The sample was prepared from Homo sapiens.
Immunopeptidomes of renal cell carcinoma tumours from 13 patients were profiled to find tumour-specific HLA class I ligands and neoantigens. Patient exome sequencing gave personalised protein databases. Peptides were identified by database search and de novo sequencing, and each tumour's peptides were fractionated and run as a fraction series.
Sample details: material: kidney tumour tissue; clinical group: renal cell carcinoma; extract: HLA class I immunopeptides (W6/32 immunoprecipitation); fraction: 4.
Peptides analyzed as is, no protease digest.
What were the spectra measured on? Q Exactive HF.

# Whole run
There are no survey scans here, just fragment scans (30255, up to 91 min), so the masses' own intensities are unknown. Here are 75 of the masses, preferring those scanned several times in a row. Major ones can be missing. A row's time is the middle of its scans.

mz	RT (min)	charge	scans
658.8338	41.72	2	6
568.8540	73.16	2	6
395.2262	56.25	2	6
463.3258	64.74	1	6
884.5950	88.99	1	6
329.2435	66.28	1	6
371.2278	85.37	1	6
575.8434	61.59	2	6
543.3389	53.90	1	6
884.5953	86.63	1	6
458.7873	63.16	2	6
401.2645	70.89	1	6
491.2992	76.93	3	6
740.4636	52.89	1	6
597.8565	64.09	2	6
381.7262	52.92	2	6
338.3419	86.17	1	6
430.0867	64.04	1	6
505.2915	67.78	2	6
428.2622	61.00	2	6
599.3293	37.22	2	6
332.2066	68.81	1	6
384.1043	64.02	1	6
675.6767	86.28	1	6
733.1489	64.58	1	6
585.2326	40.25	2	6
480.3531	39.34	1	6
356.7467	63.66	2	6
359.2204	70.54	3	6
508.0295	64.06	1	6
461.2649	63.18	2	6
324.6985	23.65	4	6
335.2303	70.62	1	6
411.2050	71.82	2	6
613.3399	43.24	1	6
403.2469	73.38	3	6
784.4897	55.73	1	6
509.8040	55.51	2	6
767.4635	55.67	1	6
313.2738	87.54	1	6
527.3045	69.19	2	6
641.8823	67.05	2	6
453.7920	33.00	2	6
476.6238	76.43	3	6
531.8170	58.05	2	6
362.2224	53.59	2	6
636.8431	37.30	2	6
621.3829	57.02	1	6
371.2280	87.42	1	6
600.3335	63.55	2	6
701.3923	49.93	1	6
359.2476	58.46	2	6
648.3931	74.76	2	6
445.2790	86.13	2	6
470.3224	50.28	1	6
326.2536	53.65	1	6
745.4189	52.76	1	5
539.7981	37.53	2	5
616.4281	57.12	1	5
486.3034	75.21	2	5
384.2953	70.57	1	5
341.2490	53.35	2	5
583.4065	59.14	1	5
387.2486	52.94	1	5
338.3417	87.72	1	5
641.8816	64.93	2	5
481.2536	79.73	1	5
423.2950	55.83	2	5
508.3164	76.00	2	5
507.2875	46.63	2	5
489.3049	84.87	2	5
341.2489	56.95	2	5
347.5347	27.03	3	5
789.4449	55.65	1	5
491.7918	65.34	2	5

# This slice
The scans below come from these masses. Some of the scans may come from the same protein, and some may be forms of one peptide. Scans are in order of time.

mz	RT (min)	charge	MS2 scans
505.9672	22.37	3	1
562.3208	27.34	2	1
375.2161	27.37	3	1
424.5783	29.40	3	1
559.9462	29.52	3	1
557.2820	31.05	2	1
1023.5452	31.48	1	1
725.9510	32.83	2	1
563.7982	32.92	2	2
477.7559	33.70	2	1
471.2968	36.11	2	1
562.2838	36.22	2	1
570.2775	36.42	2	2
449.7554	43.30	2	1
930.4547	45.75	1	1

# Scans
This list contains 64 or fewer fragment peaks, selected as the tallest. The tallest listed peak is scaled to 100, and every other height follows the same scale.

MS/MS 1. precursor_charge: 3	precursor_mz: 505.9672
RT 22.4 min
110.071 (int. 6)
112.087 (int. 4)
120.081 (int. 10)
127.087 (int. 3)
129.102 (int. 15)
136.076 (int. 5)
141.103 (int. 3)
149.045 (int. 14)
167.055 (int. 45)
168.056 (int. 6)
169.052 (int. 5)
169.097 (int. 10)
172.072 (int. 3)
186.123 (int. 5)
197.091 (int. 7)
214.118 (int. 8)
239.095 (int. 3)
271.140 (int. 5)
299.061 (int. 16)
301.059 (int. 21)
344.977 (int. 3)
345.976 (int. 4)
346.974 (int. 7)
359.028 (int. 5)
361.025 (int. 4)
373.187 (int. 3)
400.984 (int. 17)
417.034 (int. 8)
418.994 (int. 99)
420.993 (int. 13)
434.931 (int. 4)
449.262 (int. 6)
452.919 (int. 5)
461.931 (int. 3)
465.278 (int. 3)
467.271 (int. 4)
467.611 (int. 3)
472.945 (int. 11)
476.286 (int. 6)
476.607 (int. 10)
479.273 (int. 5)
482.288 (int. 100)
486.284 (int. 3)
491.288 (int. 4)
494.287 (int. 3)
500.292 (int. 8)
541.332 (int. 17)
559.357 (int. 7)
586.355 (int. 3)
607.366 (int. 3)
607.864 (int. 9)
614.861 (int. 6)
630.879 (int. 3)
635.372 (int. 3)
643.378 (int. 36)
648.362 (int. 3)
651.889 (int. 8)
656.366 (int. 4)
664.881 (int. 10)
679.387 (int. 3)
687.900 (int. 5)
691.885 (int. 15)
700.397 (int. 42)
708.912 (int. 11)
Best match: VNGFGRIGRLVTRA
Match probability: 90%
Source protein: Glyceraldehyde-3-phosphate dehydrogenase (GAPDH, P04406)
Assignments:
112.087,imm R-NH3
120.081,imm F
186.123,a2
197.091,b2-NH3
214.118,b2
271.140,b3
434.931,y12 3+
472.945,y13 3+
479.273,b9 2+
500.292,parent-NH3 3+
541.332,y10-NH3 2+
559.357,y5
614.861,y11-NH3 2+
643.378,y12-NH3 2+
651.889,y12 2+
700.397,y13-NH3 2+
708.912,y13 2+

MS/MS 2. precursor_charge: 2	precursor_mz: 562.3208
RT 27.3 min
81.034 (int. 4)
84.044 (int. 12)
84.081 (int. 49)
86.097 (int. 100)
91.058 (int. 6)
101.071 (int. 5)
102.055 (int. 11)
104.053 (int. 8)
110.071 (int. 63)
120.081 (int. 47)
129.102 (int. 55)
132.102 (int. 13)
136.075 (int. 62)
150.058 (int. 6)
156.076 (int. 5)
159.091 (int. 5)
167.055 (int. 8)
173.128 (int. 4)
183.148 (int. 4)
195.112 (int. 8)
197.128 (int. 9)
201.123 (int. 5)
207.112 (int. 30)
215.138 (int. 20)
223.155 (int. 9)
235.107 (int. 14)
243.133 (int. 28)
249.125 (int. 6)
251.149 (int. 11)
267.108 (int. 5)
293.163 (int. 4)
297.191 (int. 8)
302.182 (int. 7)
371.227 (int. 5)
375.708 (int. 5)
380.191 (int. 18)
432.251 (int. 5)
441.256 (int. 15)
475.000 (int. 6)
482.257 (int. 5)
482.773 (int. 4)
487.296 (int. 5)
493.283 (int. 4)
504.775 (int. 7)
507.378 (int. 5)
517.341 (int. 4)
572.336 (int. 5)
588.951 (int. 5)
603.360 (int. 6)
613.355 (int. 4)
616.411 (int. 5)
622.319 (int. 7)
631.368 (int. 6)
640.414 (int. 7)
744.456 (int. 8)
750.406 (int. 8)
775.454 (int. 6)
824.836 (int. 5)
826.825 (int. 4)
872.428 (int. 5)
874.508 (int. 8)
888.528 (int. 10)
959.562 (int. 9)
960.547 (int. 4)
Best match: LEHLEKLEL
Match probability: 99%
Source protein: Leucine-rich repeat serine/threonine-protein kinase 2 (LRRK2, Q5S007)
Assignments:
84.044,imm E-H2O
84.081,imm K-NH3
86.097,imm L/I
102.055,imm E
110.071,imm H
132.102,y1
215.138,a2
243.133,b2
371.227,internal-LEK
375.708,b6 2+
380.191,b3
432.251,b7 2+
441.256,y7 2+
493.283,b4
613.355,y5-H2O
622.319,b5
631.368,y5
744.456,y6
750.406,b6

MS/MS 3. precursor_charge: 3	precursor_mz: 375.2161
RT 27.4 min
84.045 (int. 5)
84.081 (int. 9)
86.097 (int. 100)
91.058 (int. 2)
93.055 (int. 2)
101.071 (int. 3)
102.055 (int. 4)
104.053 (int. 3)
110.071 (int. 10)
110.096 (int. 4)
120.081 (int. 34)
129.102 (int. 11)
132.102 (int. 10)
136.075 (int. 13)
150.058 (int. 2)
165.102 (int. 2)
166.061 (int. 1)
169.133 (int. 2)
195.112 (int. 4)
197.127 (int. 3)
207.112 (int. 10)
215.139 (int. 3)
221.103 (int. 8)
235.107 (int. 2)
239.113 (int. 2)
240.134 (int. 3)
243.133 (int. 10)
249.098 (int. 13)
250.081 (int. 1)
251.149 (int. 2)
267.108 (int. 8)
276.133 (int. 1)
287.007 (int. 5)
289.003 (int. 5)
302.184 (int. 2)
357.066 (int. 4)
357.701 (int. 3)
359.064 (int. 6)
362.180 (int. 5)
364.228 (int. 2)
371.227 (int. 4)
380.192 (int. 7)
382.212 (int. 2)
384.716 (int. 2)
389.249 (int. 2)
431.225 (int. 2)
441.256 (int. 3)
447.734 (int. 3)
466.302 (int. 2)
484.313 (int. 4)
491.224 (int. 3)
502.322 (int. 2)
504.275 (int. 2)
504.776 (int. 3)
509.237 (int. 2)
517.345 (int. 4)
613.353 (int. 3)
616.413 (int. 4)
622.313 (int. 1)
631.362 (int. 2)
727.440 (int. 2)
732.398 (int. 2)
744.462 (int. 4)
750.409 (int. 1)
Same neutral mass as scan 2, at another charge and at about the same time. Recurring here: that scan's b2, b3, b5, b6, y1, y5 and y7 2+.
Best match: LEHLEKLEL
Match probability: 99%
Source protein: Leucine-rich repeat serine/threonine-protein kinase 2 (LRRK2, Q5S007)
Assignments:
84.045,imm E-H2O
84.081,imm K-NH3
86.097,imm L/I
102.055,imm E
110.071,imm H
132.102,y1
215.139,a2
239.113,internal-EH-CO
243.133,b2
249.098,internal-EH-H2O
251.149,internal-HL
267.108,internal-EH
362.180,b3-H2O
371.227,internal-LEK
380.192,b3
441.256,y7 2+
484.313,y4-H2O
502.322,y4
509.237,internal-EHLE
613.353,y5-H2O
622.313,b5
631.362,y5
732.398,b6-H2O
750.409,b6

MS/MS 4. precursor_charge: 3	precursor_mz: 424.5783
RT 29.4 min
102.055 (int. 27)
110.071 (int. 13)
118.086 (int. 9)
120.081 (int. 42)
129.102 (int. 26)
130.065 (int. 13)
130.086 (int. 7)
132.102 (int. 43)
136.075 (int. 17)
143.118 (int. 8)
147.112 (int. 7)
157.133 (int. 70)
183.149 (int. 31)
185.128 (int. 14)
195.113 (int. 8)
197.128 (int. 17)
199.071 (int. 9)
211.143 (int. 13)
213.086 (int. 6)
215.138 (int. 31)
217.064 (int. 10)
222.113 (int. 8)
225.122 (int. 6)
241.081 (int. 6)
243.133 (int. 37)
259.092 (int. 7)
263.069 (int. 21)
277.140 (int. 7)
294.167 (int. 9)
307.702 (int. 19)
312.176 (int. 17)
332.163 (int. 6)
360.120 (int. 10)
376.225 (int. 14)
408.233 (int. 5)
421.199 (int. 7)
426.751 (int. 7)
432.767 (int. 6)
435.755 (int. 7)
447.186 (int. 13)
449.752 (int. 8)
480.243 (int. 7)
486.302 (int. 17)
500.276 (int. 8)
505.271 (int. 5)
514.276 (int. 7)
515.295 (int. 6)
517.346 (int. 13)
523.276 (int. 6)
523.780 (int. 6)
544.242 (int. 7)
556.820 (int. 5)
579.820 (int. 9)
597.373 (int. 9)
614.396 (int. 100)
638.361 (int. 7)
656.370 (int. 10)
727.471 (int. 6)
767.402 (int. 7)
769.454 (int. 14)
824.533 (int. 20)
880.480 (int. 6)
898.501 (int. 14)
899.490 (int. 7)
Best match: EELRLKEELL
Match probability: 95%
Source protein: ATP-dependent RNA helicase DDX25 (DDX25, Q9UHL0)
Assignments:
102.055,a1
132.102,y1
241.081,b2-H2O
259.092,b2
312.176,b5-H2O 2+
376.225,b6-H2O 2+
449.752,b7 2+
505.271,b8-H2O 2+
514.276,b8 2+
769.454,b6
880.480,b7-H2O
898.501,b7

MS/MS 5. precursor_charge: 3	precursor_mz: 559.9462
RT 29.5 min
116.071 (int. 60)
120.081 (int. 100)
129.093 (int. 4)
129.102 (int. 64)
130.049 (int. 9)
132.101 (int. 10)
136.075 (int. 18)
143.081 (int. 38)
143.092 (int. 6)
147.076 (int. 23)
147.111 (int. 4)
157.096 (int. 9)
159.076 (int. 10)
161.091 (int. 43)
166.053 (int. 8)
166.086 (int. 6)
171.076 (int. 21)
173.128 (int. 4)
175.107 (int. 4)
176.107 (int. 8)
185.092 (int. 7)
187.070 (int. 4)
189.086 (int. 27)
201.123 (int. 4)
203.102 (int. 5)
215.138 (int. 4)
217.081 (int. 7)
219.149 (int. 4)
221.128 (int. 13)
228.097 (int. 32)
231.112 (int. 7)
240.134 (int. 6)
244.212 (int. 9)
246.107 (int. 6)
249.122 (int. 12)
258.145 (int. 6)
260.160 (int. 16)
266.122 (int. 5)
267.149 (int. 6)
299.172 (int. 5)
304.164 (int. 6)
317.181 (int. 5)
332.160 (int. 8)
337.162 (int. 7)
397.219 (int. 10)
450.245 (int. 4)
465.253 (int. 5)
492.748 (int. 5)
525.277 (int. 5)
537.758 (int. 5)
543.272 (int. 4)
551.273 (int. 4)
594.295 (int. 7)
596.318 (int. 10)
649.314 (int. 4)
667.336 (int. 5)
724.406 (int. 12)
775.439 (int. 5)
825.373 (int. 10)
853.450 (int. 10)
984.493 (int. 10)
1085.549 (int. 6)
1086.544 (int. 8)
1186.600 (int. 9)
Best match: STGVFTTMEKAGAHLQ
Match probability: 99%
Source protein: Glyceraldehyde-3-phosphate dehydrogenase (GAPDH, P04406)
Assignments:
120.081,imm F
129.102,internal-GV-CO
130.049,y1-NH3
147.076,y1
157.096,internal-GV
159.076,internal-TG
161.091,a2
171.076,b2-H2O
175.107,internal-TT-CO
185.092,internal-TT-H2O
189.086,b2
203.102,internal-TT
221.128,internal-FT-CO
228.097,b3-H2O
231.112,internal-FT-H2O
240.134,internal-EK-H2O
246.107,b3
249.122,internal-FT
258.145,internal-EK
260.160,y2
266.122,internal-GAH
304.164,internal-GVF
337.162,internal-AGAH
397.219,y3
450.245,y4-H2O
492.748,y9 2+
525.277,y5
543.272,y10 2+
596.318,y6
667.336,y12 2+
724.406,y7
825.373,b8
853.450,y8
984.493,y9
1085.549,y10
1086.544,y10 iso1
1186.600,y11

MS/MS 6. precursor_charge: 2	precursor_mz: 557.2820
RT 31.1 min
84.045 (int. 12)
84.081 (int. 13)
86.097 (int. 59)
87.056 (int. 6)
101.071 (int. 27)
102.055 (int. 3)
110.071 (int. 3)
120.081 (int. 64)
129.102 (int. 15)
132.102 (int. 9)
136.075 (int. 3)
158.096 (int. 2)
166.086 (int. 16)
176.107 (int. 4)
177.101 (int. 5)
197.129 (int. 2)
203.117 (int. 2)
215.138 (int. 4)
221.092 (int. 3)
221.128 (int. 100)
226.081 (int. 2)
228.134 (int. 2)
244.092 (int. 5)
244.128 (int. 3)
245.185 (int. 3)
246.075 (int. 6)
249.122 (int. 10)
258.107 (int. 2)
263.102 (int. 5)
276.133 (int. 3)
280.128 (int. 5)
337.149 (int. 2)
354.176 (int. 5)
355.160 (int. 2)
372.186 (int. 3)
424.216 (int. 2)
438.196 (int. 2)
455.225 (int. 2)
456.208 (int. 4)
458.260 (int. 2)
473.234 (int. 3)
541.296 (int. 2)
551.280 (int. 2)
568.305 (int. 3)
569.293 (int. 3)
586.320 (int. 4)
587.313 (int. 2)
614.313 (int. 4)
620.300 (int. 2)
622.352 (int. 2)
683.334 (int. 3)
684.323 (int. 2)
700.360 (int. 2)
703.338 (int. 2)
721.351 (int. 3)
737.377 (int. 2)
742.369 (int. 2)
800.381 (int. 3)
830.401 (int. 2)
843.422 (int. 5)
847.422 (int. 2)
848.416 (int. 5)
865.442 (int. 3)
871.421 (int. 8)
Best match: TFQDKTLNF
Match probability: 99%
Source protein: Metastasis-associated in colon cancer protein 1 (MACC1, Q6ZN28)
Assignments:
84.045,imm Q-NH3
84.081,imm K-NH3
86.097,imm L/I
87.056,imm N
101.071,imm Q
120.081,imm F
166.086,y1
197.129,internal-TL-H2O
215.138,internal-TL
221.128,a2
228.134,internal-LN
244.092,internal-QD
244.128,internal-DK
249.122,b2
263.102,y2-NH3
276.133,internal-FQ
280.128,y2
372.186,internal-QDK
424.216,y7-H2O 2+
458.260,internal-DKTL
473.234,internal-QDKT
620.300,b5
622.352,y5
703.338,b6-H2O
721.351,b6
737.377,y6
847.422,y7-H2O
848.416,y7-NH3
865.442,y7

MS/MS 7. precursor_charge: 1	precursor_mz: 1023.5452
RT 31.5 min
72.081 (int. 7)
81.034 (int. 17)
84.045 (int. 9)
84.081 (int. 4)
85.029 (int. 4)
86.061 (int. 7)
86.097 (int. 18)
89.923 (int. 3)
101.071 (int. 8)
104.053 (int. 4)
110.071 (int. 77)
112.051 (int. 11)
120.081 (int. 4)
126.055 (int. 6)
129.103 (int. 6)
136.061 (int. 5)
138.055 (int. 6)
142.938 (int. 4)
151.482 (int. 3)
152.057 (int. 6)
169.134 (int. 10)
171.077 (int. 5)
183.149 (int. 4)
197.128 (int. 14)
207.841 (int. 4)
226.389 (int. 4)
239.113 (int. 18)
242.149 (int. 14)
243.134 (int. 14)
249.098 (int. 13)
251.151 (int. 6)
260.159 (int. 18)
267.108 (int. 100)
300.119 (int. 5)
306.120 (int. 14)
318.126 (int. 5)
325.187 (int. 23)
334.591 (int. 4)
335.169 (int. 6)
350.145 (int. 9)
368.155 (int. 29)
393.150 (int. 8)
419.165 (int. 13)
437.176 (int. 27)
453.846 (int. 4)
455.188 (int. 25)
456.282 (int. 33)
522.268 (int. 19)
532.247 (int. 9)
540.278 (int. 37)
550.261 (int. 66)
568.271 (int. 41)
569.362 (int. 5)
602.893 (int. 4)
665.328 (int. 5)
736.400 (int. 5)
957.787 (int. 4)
Best match: HETSLPVQL
Match probability: 99%
Source protein: Leucine-rich repeat serine/threonine-protein kinase 2 (LRRK2, Q5S007)
Assignments:
72.081,imm V
84.045,imm E-H2O
86.097,imm L/I
101.071,imm Q
110.071,imm H
169.134,internal-PV-CO
197.128,internal-PV
239.113,a2
242.149,y2-H2O
260.159,y2
267.108,b2
300.119,internal-ETS-H2O
318.126,internal-ETS
325.187,internal-PVQ
368.155,b3
437.176,b4-H2O
455.188,b4
456.282,y4
540.278,a5
550.261,b5-H2O
568.271,b5
569.362,y5
665.328,b6

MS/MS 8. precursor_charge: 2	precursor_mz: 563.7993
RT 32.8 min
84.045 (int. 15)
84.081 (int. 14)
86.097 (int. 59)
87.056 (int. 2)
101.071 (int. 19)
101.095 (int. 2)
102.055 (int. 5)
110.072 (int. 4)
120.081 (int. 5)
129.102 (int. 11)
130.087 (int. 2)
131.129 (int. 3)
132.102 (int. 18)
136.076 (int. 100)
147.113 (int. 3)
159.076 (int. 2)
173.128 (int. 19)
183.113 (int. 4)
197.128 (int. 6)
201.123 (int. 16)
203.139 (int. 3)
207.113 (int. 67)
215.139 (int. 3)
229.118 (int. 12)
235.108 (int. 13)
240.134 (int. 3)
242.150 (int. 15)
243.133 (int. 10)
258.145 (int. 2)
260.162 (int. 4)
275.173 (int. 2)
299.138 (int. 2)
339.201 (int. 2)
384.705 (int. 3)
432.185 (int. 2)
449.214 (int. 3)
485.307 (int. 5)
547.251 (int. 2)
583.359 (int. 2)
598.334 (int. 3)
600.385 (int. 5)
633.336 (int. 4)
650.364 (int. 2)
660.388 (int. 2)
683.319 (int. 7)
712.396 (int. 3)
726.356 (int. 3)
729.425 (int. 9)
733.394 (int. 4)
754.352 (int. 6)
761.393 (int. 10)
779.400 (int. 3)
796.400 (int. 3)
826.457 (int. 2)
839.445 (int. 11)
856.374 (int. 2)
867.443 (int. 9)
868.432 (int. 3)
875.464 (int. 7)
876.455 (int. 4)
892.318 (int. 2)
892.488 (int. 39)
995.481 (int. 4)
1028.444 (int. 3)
Best match: AYYERALQL
Match probability: 99%
Source protein: Protein O-mannosyl-transferase TMTC1 (TMTC1, Q8IUR5)
Assignments:
84.045,imm E-H2O
86.097,imm L/I
101.071,imm Q
102.055,imm E
132.102,y1
136.076,imm Y
207.113,a2
235.108,b2
242.150,y2-H2O
243.133,y2-NH3
260.162,y2
449.214,internal-YER
583.359,y5-NH3
600.385,y5
683.319,b5
712.396,y6-NH3
726.356,a6
729.425,y6
754.352,b6
839.445,a7
867.443,b7
875.464,y7-NH3
892.488,y7

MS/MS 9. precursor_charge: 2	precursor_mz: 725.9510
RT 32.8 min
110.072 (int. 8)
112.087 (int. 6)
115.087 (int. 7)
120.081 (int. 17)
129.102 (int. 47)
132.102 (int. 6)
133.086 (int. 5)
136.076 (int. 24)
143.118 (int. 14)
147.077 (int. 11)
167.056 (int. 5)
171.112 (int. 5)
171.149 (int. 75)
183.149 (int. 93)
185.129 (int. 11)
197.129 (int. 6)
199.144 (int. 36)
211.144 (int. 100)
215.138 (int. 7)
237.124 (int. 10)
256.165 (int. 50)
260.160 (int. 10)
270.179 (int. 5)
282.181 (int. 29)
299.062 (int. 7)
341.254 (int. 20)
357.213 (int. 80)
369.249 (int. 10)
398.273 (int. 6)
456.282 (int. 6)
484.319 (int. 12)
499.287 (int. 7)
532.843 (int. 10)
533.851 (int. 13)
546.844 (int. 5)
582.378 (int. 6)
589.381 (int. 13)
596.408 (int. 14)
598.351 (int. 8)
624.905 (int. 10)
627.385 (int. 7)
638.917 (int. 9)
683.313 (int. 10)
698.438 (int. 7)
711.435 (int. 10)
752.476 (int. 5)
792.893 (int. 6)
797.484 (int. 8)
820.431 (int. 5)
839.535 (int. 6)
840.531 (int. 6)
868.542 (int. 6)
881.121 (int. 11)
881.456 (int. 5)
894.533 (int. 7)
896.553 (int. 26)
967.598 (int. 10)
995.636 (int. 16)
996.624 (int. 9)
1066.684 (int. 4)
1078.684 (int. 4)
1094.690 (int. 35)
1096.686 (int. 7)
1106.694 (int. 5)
Best match: VVGIKVDKGVVPLAG
Match probability: 99%
Source protein: Fructose-bisphosphate aldolase A (ALDOA, P04075) (or a close relative)
Assignments:
147.077,y2
171.149,a2
199.144,b2
256.165,b3
260.160,y3
270.179,internal-VGI
282.181,internal-PLA
341.254,a4
357.213,y4
369.249,b4
398.273,internal-VGIK
456.282,y5
596.408,b6
711.435,b7
839.535,b8
896.553,b9
1094.690,b11

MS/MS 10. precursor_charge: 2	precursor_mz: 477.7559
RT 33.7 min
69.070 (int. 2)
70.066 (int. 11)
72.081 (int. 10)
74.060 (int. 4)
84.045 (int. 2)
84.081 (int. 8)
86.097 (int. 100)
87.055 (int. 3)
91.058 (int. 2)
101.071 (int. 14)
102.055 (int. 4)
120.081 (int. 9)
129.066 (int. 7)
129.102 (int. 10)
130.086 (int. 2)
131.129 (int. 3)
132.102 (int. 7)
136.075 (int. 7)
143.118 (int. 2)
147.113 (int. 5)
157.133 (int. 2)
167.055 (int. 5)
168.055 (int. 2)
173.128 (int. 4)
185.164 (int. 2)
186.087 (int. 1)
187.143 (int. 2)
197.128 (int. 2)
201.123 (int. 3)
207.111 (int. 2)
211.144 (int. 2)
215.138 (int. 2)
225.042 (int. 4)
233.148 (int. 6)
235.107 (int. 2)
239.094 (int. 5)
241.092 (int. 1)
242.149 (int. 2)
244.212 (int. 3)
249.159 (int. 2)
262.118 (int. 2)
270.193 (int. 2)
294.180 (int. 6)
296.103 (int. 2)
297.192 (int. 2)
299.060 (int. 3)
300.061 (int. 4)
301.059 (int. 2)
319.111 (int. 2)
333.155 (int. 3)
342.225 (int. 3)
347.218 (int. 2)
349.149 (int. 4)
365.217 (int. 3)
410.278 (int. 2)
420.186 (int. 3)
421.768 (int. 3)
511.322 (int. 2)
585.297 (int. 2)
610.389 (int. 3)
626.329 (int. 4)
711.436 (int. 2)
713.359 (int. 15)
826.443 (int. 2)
Best match: GALSFNAFK
Match probability: 99%
Source protein: Peroxisomal 2,4-dienoyl-CoA reductase [(3E)-enoyl-CoA-producing] (DECR2, Q9NUI1)
Assignments:
84.081,imm K-NH3
86.097,imm L/I
87.055,imm N
101.071,a2
120.081,imm F
129.066,b2
129.102,y1-H2O
130.086,y1-NH3
147.113,y1
173.128,internal-LS-CO
186.087,internal-NA
201.123,internal-LS
207.111,internal-SF-CO
235.107,internal-SF
242.149,b3
262.118,internal-FN
294.180,y2
333.155,internal-FNA
349.149,internal-SFN
365.217,y3
420.186,internal-SFNA
626.329,y5
713.359,y6
826.443,y7

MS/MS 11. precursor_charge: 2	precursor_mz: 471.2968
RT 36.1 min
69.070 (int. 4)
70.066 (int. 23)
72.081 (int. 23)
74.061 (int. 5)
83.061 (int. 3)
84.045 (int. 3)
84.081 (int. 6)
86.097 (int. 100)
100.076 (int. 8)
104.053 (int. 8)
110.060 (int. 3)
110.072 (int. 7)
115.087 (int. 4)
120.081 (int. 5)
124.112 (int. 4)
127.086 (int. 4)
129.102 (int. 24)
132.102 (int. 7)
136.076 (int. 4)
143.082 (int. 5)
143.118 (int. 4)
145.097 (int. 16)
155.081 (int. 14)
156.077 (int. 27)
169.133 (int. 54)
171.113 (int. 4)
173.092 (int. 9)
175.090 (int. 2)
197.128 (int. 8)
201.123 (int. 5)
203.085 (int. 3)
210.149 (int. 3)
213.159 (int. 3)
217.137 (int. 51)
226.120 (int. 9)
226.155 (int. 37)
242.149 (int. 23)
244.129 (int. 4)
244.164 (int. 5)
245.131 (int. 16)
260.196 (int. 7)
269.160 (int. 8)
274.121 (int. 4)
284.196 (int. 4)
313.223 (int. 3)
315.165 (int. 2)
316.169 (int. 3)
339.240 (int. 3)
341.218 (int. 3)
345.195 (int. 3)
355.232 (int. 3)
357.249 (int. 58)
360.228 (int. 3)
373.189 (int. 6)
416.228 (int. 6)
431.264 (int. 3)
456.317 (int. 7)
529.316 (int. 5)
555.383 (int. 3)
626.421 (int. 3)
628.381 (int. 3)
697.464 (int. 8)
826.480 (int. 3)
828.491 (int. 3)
Best match: IMAAVVPKI
Match probability: 99%
Source protein: Leucine-rich repeat serine/threonine-protein kinase 2 (LRRK2, Q5S007)
Assignments:
70.066,imm P
72.081,imm V
84.081,imm K-NH3
86.097,imm L/I
104.053,imm M
115.087,internal-AA-CO
132.102,y1
143.082,internal-AA
143.118,internal-AV-CO
169.133,internal-VP-CO
171.113,internal-AV
175.090,internal-MA-CO
197.128,internal-VP
203.085,internal-MA
217.137,a2
226.155,internal-PK
242.149,internal-AAV
245.131,b2
260.196,y2
274.121,internal-MAA
316.169,b3
339.240,y3-H2O
341.218,internal-AAVV
357.249,y3
373.189,internal-MAAV
456.317,y4
555.383,y5
626.421,y6
697.464,y7
828.491,y8

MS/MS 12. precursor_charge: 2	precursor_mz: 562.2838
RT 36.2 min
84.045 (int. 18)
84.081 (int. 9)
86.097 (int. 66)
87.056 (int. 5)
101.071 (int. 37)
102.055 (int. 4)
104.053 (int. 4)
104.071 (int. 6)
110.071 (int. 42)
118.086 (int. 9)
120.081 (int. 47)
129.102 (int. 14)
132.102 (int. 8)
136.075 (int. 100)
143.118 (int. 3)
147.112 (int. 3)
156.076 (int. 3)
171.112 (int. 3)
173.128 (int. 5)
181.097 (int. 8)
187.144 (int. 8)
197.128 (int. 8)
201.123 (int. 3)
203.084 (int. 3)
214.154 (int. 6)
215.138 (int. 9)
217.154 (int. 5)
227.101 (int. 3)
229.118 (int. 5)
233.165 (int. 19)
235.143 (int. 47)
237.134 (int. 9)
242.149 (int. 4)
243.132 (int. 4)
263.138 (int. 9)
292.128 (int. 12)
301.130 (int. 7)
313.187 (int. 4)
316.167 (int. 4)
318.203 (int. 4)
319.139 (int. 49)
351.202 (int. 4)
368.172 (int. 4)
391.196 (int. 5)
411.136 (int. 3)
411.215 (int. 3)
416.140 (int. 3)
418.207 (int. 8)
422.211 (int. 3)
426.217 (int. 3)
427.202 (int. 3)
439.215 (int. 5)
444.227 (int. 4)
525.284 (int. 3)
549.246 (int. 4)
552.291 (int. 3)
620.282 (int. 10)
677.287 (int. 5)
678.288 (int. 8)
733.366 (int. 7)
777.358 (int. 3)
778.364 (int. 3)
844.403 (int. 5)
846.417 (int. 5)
Best match: VYQIAMVHY
Match probability: 99%
Source protein: Inosine-5'-monophosphate dehydrogenase 1 (IMPDH1, P20839)
Assignments:
84.045,imm Q-NH3
86.097,imm L/I
101.071,imm Q
104.053,imm M
110.071,imm H
136.075,imm Y
203.084,internal-AM
214.154,internal-QI-CO
235.143,a2
237.134,internal-VH
242.149,internal-QI
263.138,b2
292.128,internal-YQ
301.130,y2-H2O
313.187,internal-QIA
316.167,internal-IAM
319.139,y2
368.172,internal-MVH
391.196,b3
418.207,y3
444.227,internal-QIAM
549.246,y4
620.282,y5
733.366,y6
844.403,y7-NH3

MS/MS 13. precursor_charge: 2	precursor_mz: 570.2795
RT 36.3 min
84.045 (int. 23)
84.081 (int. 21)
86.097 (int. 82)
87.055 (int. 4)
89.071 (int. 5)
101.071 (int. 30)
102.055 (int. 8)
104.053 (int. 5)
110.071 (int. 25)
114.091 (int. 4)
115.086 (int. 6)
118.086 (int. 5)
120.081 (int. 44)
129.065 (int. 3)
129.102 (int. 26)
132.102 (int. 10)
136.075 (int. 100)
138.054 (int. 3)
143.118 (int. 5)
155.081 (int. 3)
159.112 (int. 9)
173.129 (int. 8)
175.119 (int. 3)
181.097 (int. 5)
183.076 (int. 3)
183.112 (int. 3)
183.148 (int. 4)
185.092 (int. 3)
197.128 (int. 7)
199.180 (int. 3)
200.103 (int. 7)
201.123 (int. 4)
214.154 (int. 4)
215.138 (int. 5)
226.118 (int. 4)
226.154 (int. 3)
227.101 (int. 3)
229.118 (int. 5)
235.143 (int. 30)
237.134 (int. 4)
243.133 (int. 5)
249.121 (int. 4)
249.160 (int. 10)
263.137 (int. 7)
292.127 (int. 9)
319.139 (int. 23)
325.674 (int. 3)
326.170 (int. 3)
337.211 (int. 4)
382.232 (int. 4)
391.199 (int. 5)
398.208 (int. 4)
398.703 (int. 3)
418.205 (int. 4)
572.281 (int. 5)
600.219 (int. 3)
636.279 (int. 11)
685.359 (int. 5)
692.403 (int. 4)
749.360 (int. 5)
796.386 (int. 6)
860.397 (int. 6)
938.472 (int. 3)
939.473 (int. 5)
Relative to scan 12, this peptide measures about 15.99 Da heavier. The peaks in common include that scan's b2, b3, y2 and y3. Shifted by that mass: scan 12's y5 to 636.279, y6 to 749.360.
Best match: VYQIAM(ox)VHY
Match probability: 95%
Source protein: Inosine-5'-monophosphate dehydrogenase 1 (IMPDH1, P20839)
Assignments:
84.045,imm Q-NH3
86.097,imm L/I
101.071,imm Q
104.053,imm M
110.071,imm H
136.075,imm Y
235.143,a2
237.134,internal-VH
263.137,b2
292.127,internal-YQ
319.139,y2
391.199,b3
418.205,y3
572.281,y5-CH4SO
636.279,y5
685.359,y6-CH4SO
749.360,y6
860.397,y7-NH3

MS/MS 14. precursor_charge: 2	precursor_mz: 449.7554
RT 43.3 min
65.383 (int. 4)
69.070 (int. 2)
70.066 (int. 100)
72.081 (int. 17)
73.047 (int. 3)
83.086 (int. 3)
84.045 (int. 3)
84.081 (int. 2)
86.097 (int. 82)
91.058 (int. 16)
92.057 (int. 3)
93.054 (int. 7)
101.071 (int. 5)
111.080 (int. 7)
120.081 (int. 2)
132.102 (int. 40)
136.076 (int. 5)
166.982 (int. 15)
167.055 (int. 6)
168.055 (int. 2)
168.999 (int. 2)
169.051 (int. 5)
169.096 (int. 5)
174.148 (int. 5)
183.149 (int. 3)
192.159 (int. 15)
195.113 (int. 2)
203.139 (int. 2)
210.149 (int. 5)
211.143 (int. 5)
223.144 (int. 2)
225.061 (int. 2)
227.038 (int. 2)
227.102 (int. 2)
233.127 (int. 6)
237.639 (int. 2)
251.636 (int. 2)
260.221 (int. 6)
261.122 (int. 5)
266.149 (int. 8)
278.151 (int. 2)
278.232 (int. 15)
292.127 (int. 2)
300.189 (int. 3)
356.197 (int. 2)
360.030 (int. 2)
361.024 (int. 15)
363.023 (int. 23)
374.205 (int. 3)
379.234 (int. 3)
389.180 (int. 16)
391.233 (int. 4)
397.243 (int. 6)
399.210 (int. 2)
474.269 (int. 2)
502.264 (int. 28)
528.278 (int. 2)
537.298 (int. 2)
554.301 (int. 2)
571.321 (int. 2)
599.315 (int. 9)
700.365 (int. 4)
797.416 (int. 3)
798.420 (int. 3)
Best match: LPYQPPAL
Match probability: 99%
Source protein: snRNA-activating protein complex subunit 4 (SNAPC4, Q5SXM2)
Assignments:
70.066,imm P
84.045,imm Q-NH3
86.097,imm L/I
101.071,imm Q
132.102,y1
136.076,imm Y
169.096,internal-PA
183.149,a2
195.113,internal-PP
203.139,y2
211.143,b2
233.127,internal-PY-CO
261.122,internal-PY
266.149,internal-PPA
292.127,internal-YQ
300.189,y3
356.197,b3-H2O
374.205,b3
379.234,y4-H2O
389.180,internal-PYQ
397.243,y4
474.269,a4
502.264,b4
571.321,a5
599.315,b5

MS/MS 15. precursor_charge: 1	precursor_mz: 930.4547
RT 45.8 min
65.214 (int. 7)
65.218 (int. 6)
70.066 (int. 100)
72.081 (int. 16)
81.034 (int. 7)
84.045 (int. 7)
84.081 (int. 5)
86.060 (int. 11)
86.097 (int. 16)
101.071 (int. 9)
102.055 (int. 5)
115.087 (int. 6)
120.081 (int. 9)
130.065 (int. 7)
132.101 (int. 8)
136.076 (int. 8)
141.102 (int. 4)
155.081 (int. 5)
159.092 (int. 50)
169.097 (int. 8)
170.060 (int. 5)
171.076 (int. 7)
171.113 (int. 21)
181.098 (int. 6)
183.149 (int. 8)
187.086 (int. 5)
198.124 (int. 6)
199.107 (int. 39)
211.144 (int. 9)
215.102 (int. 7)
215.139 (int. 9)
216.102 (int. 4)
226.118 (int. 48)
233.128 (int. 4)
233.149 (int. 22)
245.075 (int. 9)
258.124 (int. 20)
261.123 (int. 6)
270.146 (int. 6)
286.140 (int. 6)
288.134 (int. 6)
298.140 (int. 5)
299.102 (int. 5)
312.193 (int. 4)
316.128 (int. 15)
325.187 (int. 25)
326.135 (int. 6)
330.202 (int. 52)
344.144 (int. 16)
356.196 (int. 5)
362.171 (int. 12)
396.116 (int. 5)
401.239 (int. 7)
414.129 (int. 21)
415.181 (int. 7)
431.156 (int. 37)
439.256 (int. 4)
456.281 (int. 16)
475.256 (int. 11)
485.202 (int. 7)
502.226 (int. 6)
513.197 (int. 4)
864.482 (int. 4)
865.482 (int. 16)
Best match: WEDVAPTL
Match probability: 99%
Source protein: Guanidinoacetate N-methyltransferase (GAMT, Q14353)
Assignments:
70.066,imm P
72.081,imm V
84.045,imm E-H2O
86.097,imm L/I
102.055,imm E
132.101,y1
159.092,imm W
215.139,y2-H2O
233.149,y2
270.146,internal-APT
286.140,internal-DVA
288.134,a2
312.193,y3-H2O
316.128,b2
326.135,internal-EDV-H2O
330.202,y3
344.144,internal-EDV
401.239,y4
415.181,internal-EDVA
431.156,b3

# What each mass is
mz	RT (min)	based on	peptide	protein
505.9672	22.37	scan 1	VNGFGRIGRLVTRA	GAPDH
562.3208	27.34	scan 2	LEHLEKLEL	LRRK2
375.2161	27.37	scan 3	LEHLEKLEL	LRRK2
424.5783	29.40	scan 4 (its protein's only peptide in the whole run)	EELRLKEELL	DDX25 (rests on one peptide)
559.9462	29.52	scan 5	STGVFTTMEKAGAHLQ	GAPDH
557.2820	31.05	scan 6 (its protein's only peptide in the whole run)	TFQDKTLNF	MACC1 (rests on one peptide)
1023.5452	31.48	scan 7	HETSLPVQL	LRRK2
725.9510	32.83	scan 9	VVGIKVDKGVVPLAG	ALDOA (or a close relative)
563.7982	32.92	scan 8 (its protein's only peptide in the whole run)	AYYERALQL	TMTC1 (rests on one peptide)
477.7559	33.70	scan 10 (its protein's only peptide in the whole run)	GALSFNAFK	DECR2 (rests on one peptide)
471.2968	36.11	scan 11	IMAAVVPKI	LRRK2
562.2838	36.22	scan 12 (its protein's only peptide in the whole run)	VYQIAMVHY	IMPDH1 (rests on one peptide)
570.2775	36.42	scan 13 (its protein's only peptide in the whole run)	VYQIAM(ox)VHY	IMPDH1 (rests on one peptide)
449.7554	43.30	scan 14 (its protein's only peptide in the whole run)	LPYQPPAL	SNAPC4 (rests on one peptide)
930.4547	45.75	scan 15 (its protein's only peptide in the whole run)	WEDVAPTL	GAMT (rests on one peptide)

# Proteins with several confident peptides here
- Scans 1 and 5: 2 peptides of Glyceraldehyde-3-phosphate dehydrogenase (GAPDH, P04406). These scans cover residues 8-21 and 98-113 of its 335 residues.
- Scans 2, 3, 7 and 11: 3 peptides of Leucine-rich repeat serine/threonine-protein kinase 2 (LRRK2, Q5S007). These scans cover residues 479-487, 494-502 and 1010-1018 of its 2527 residues.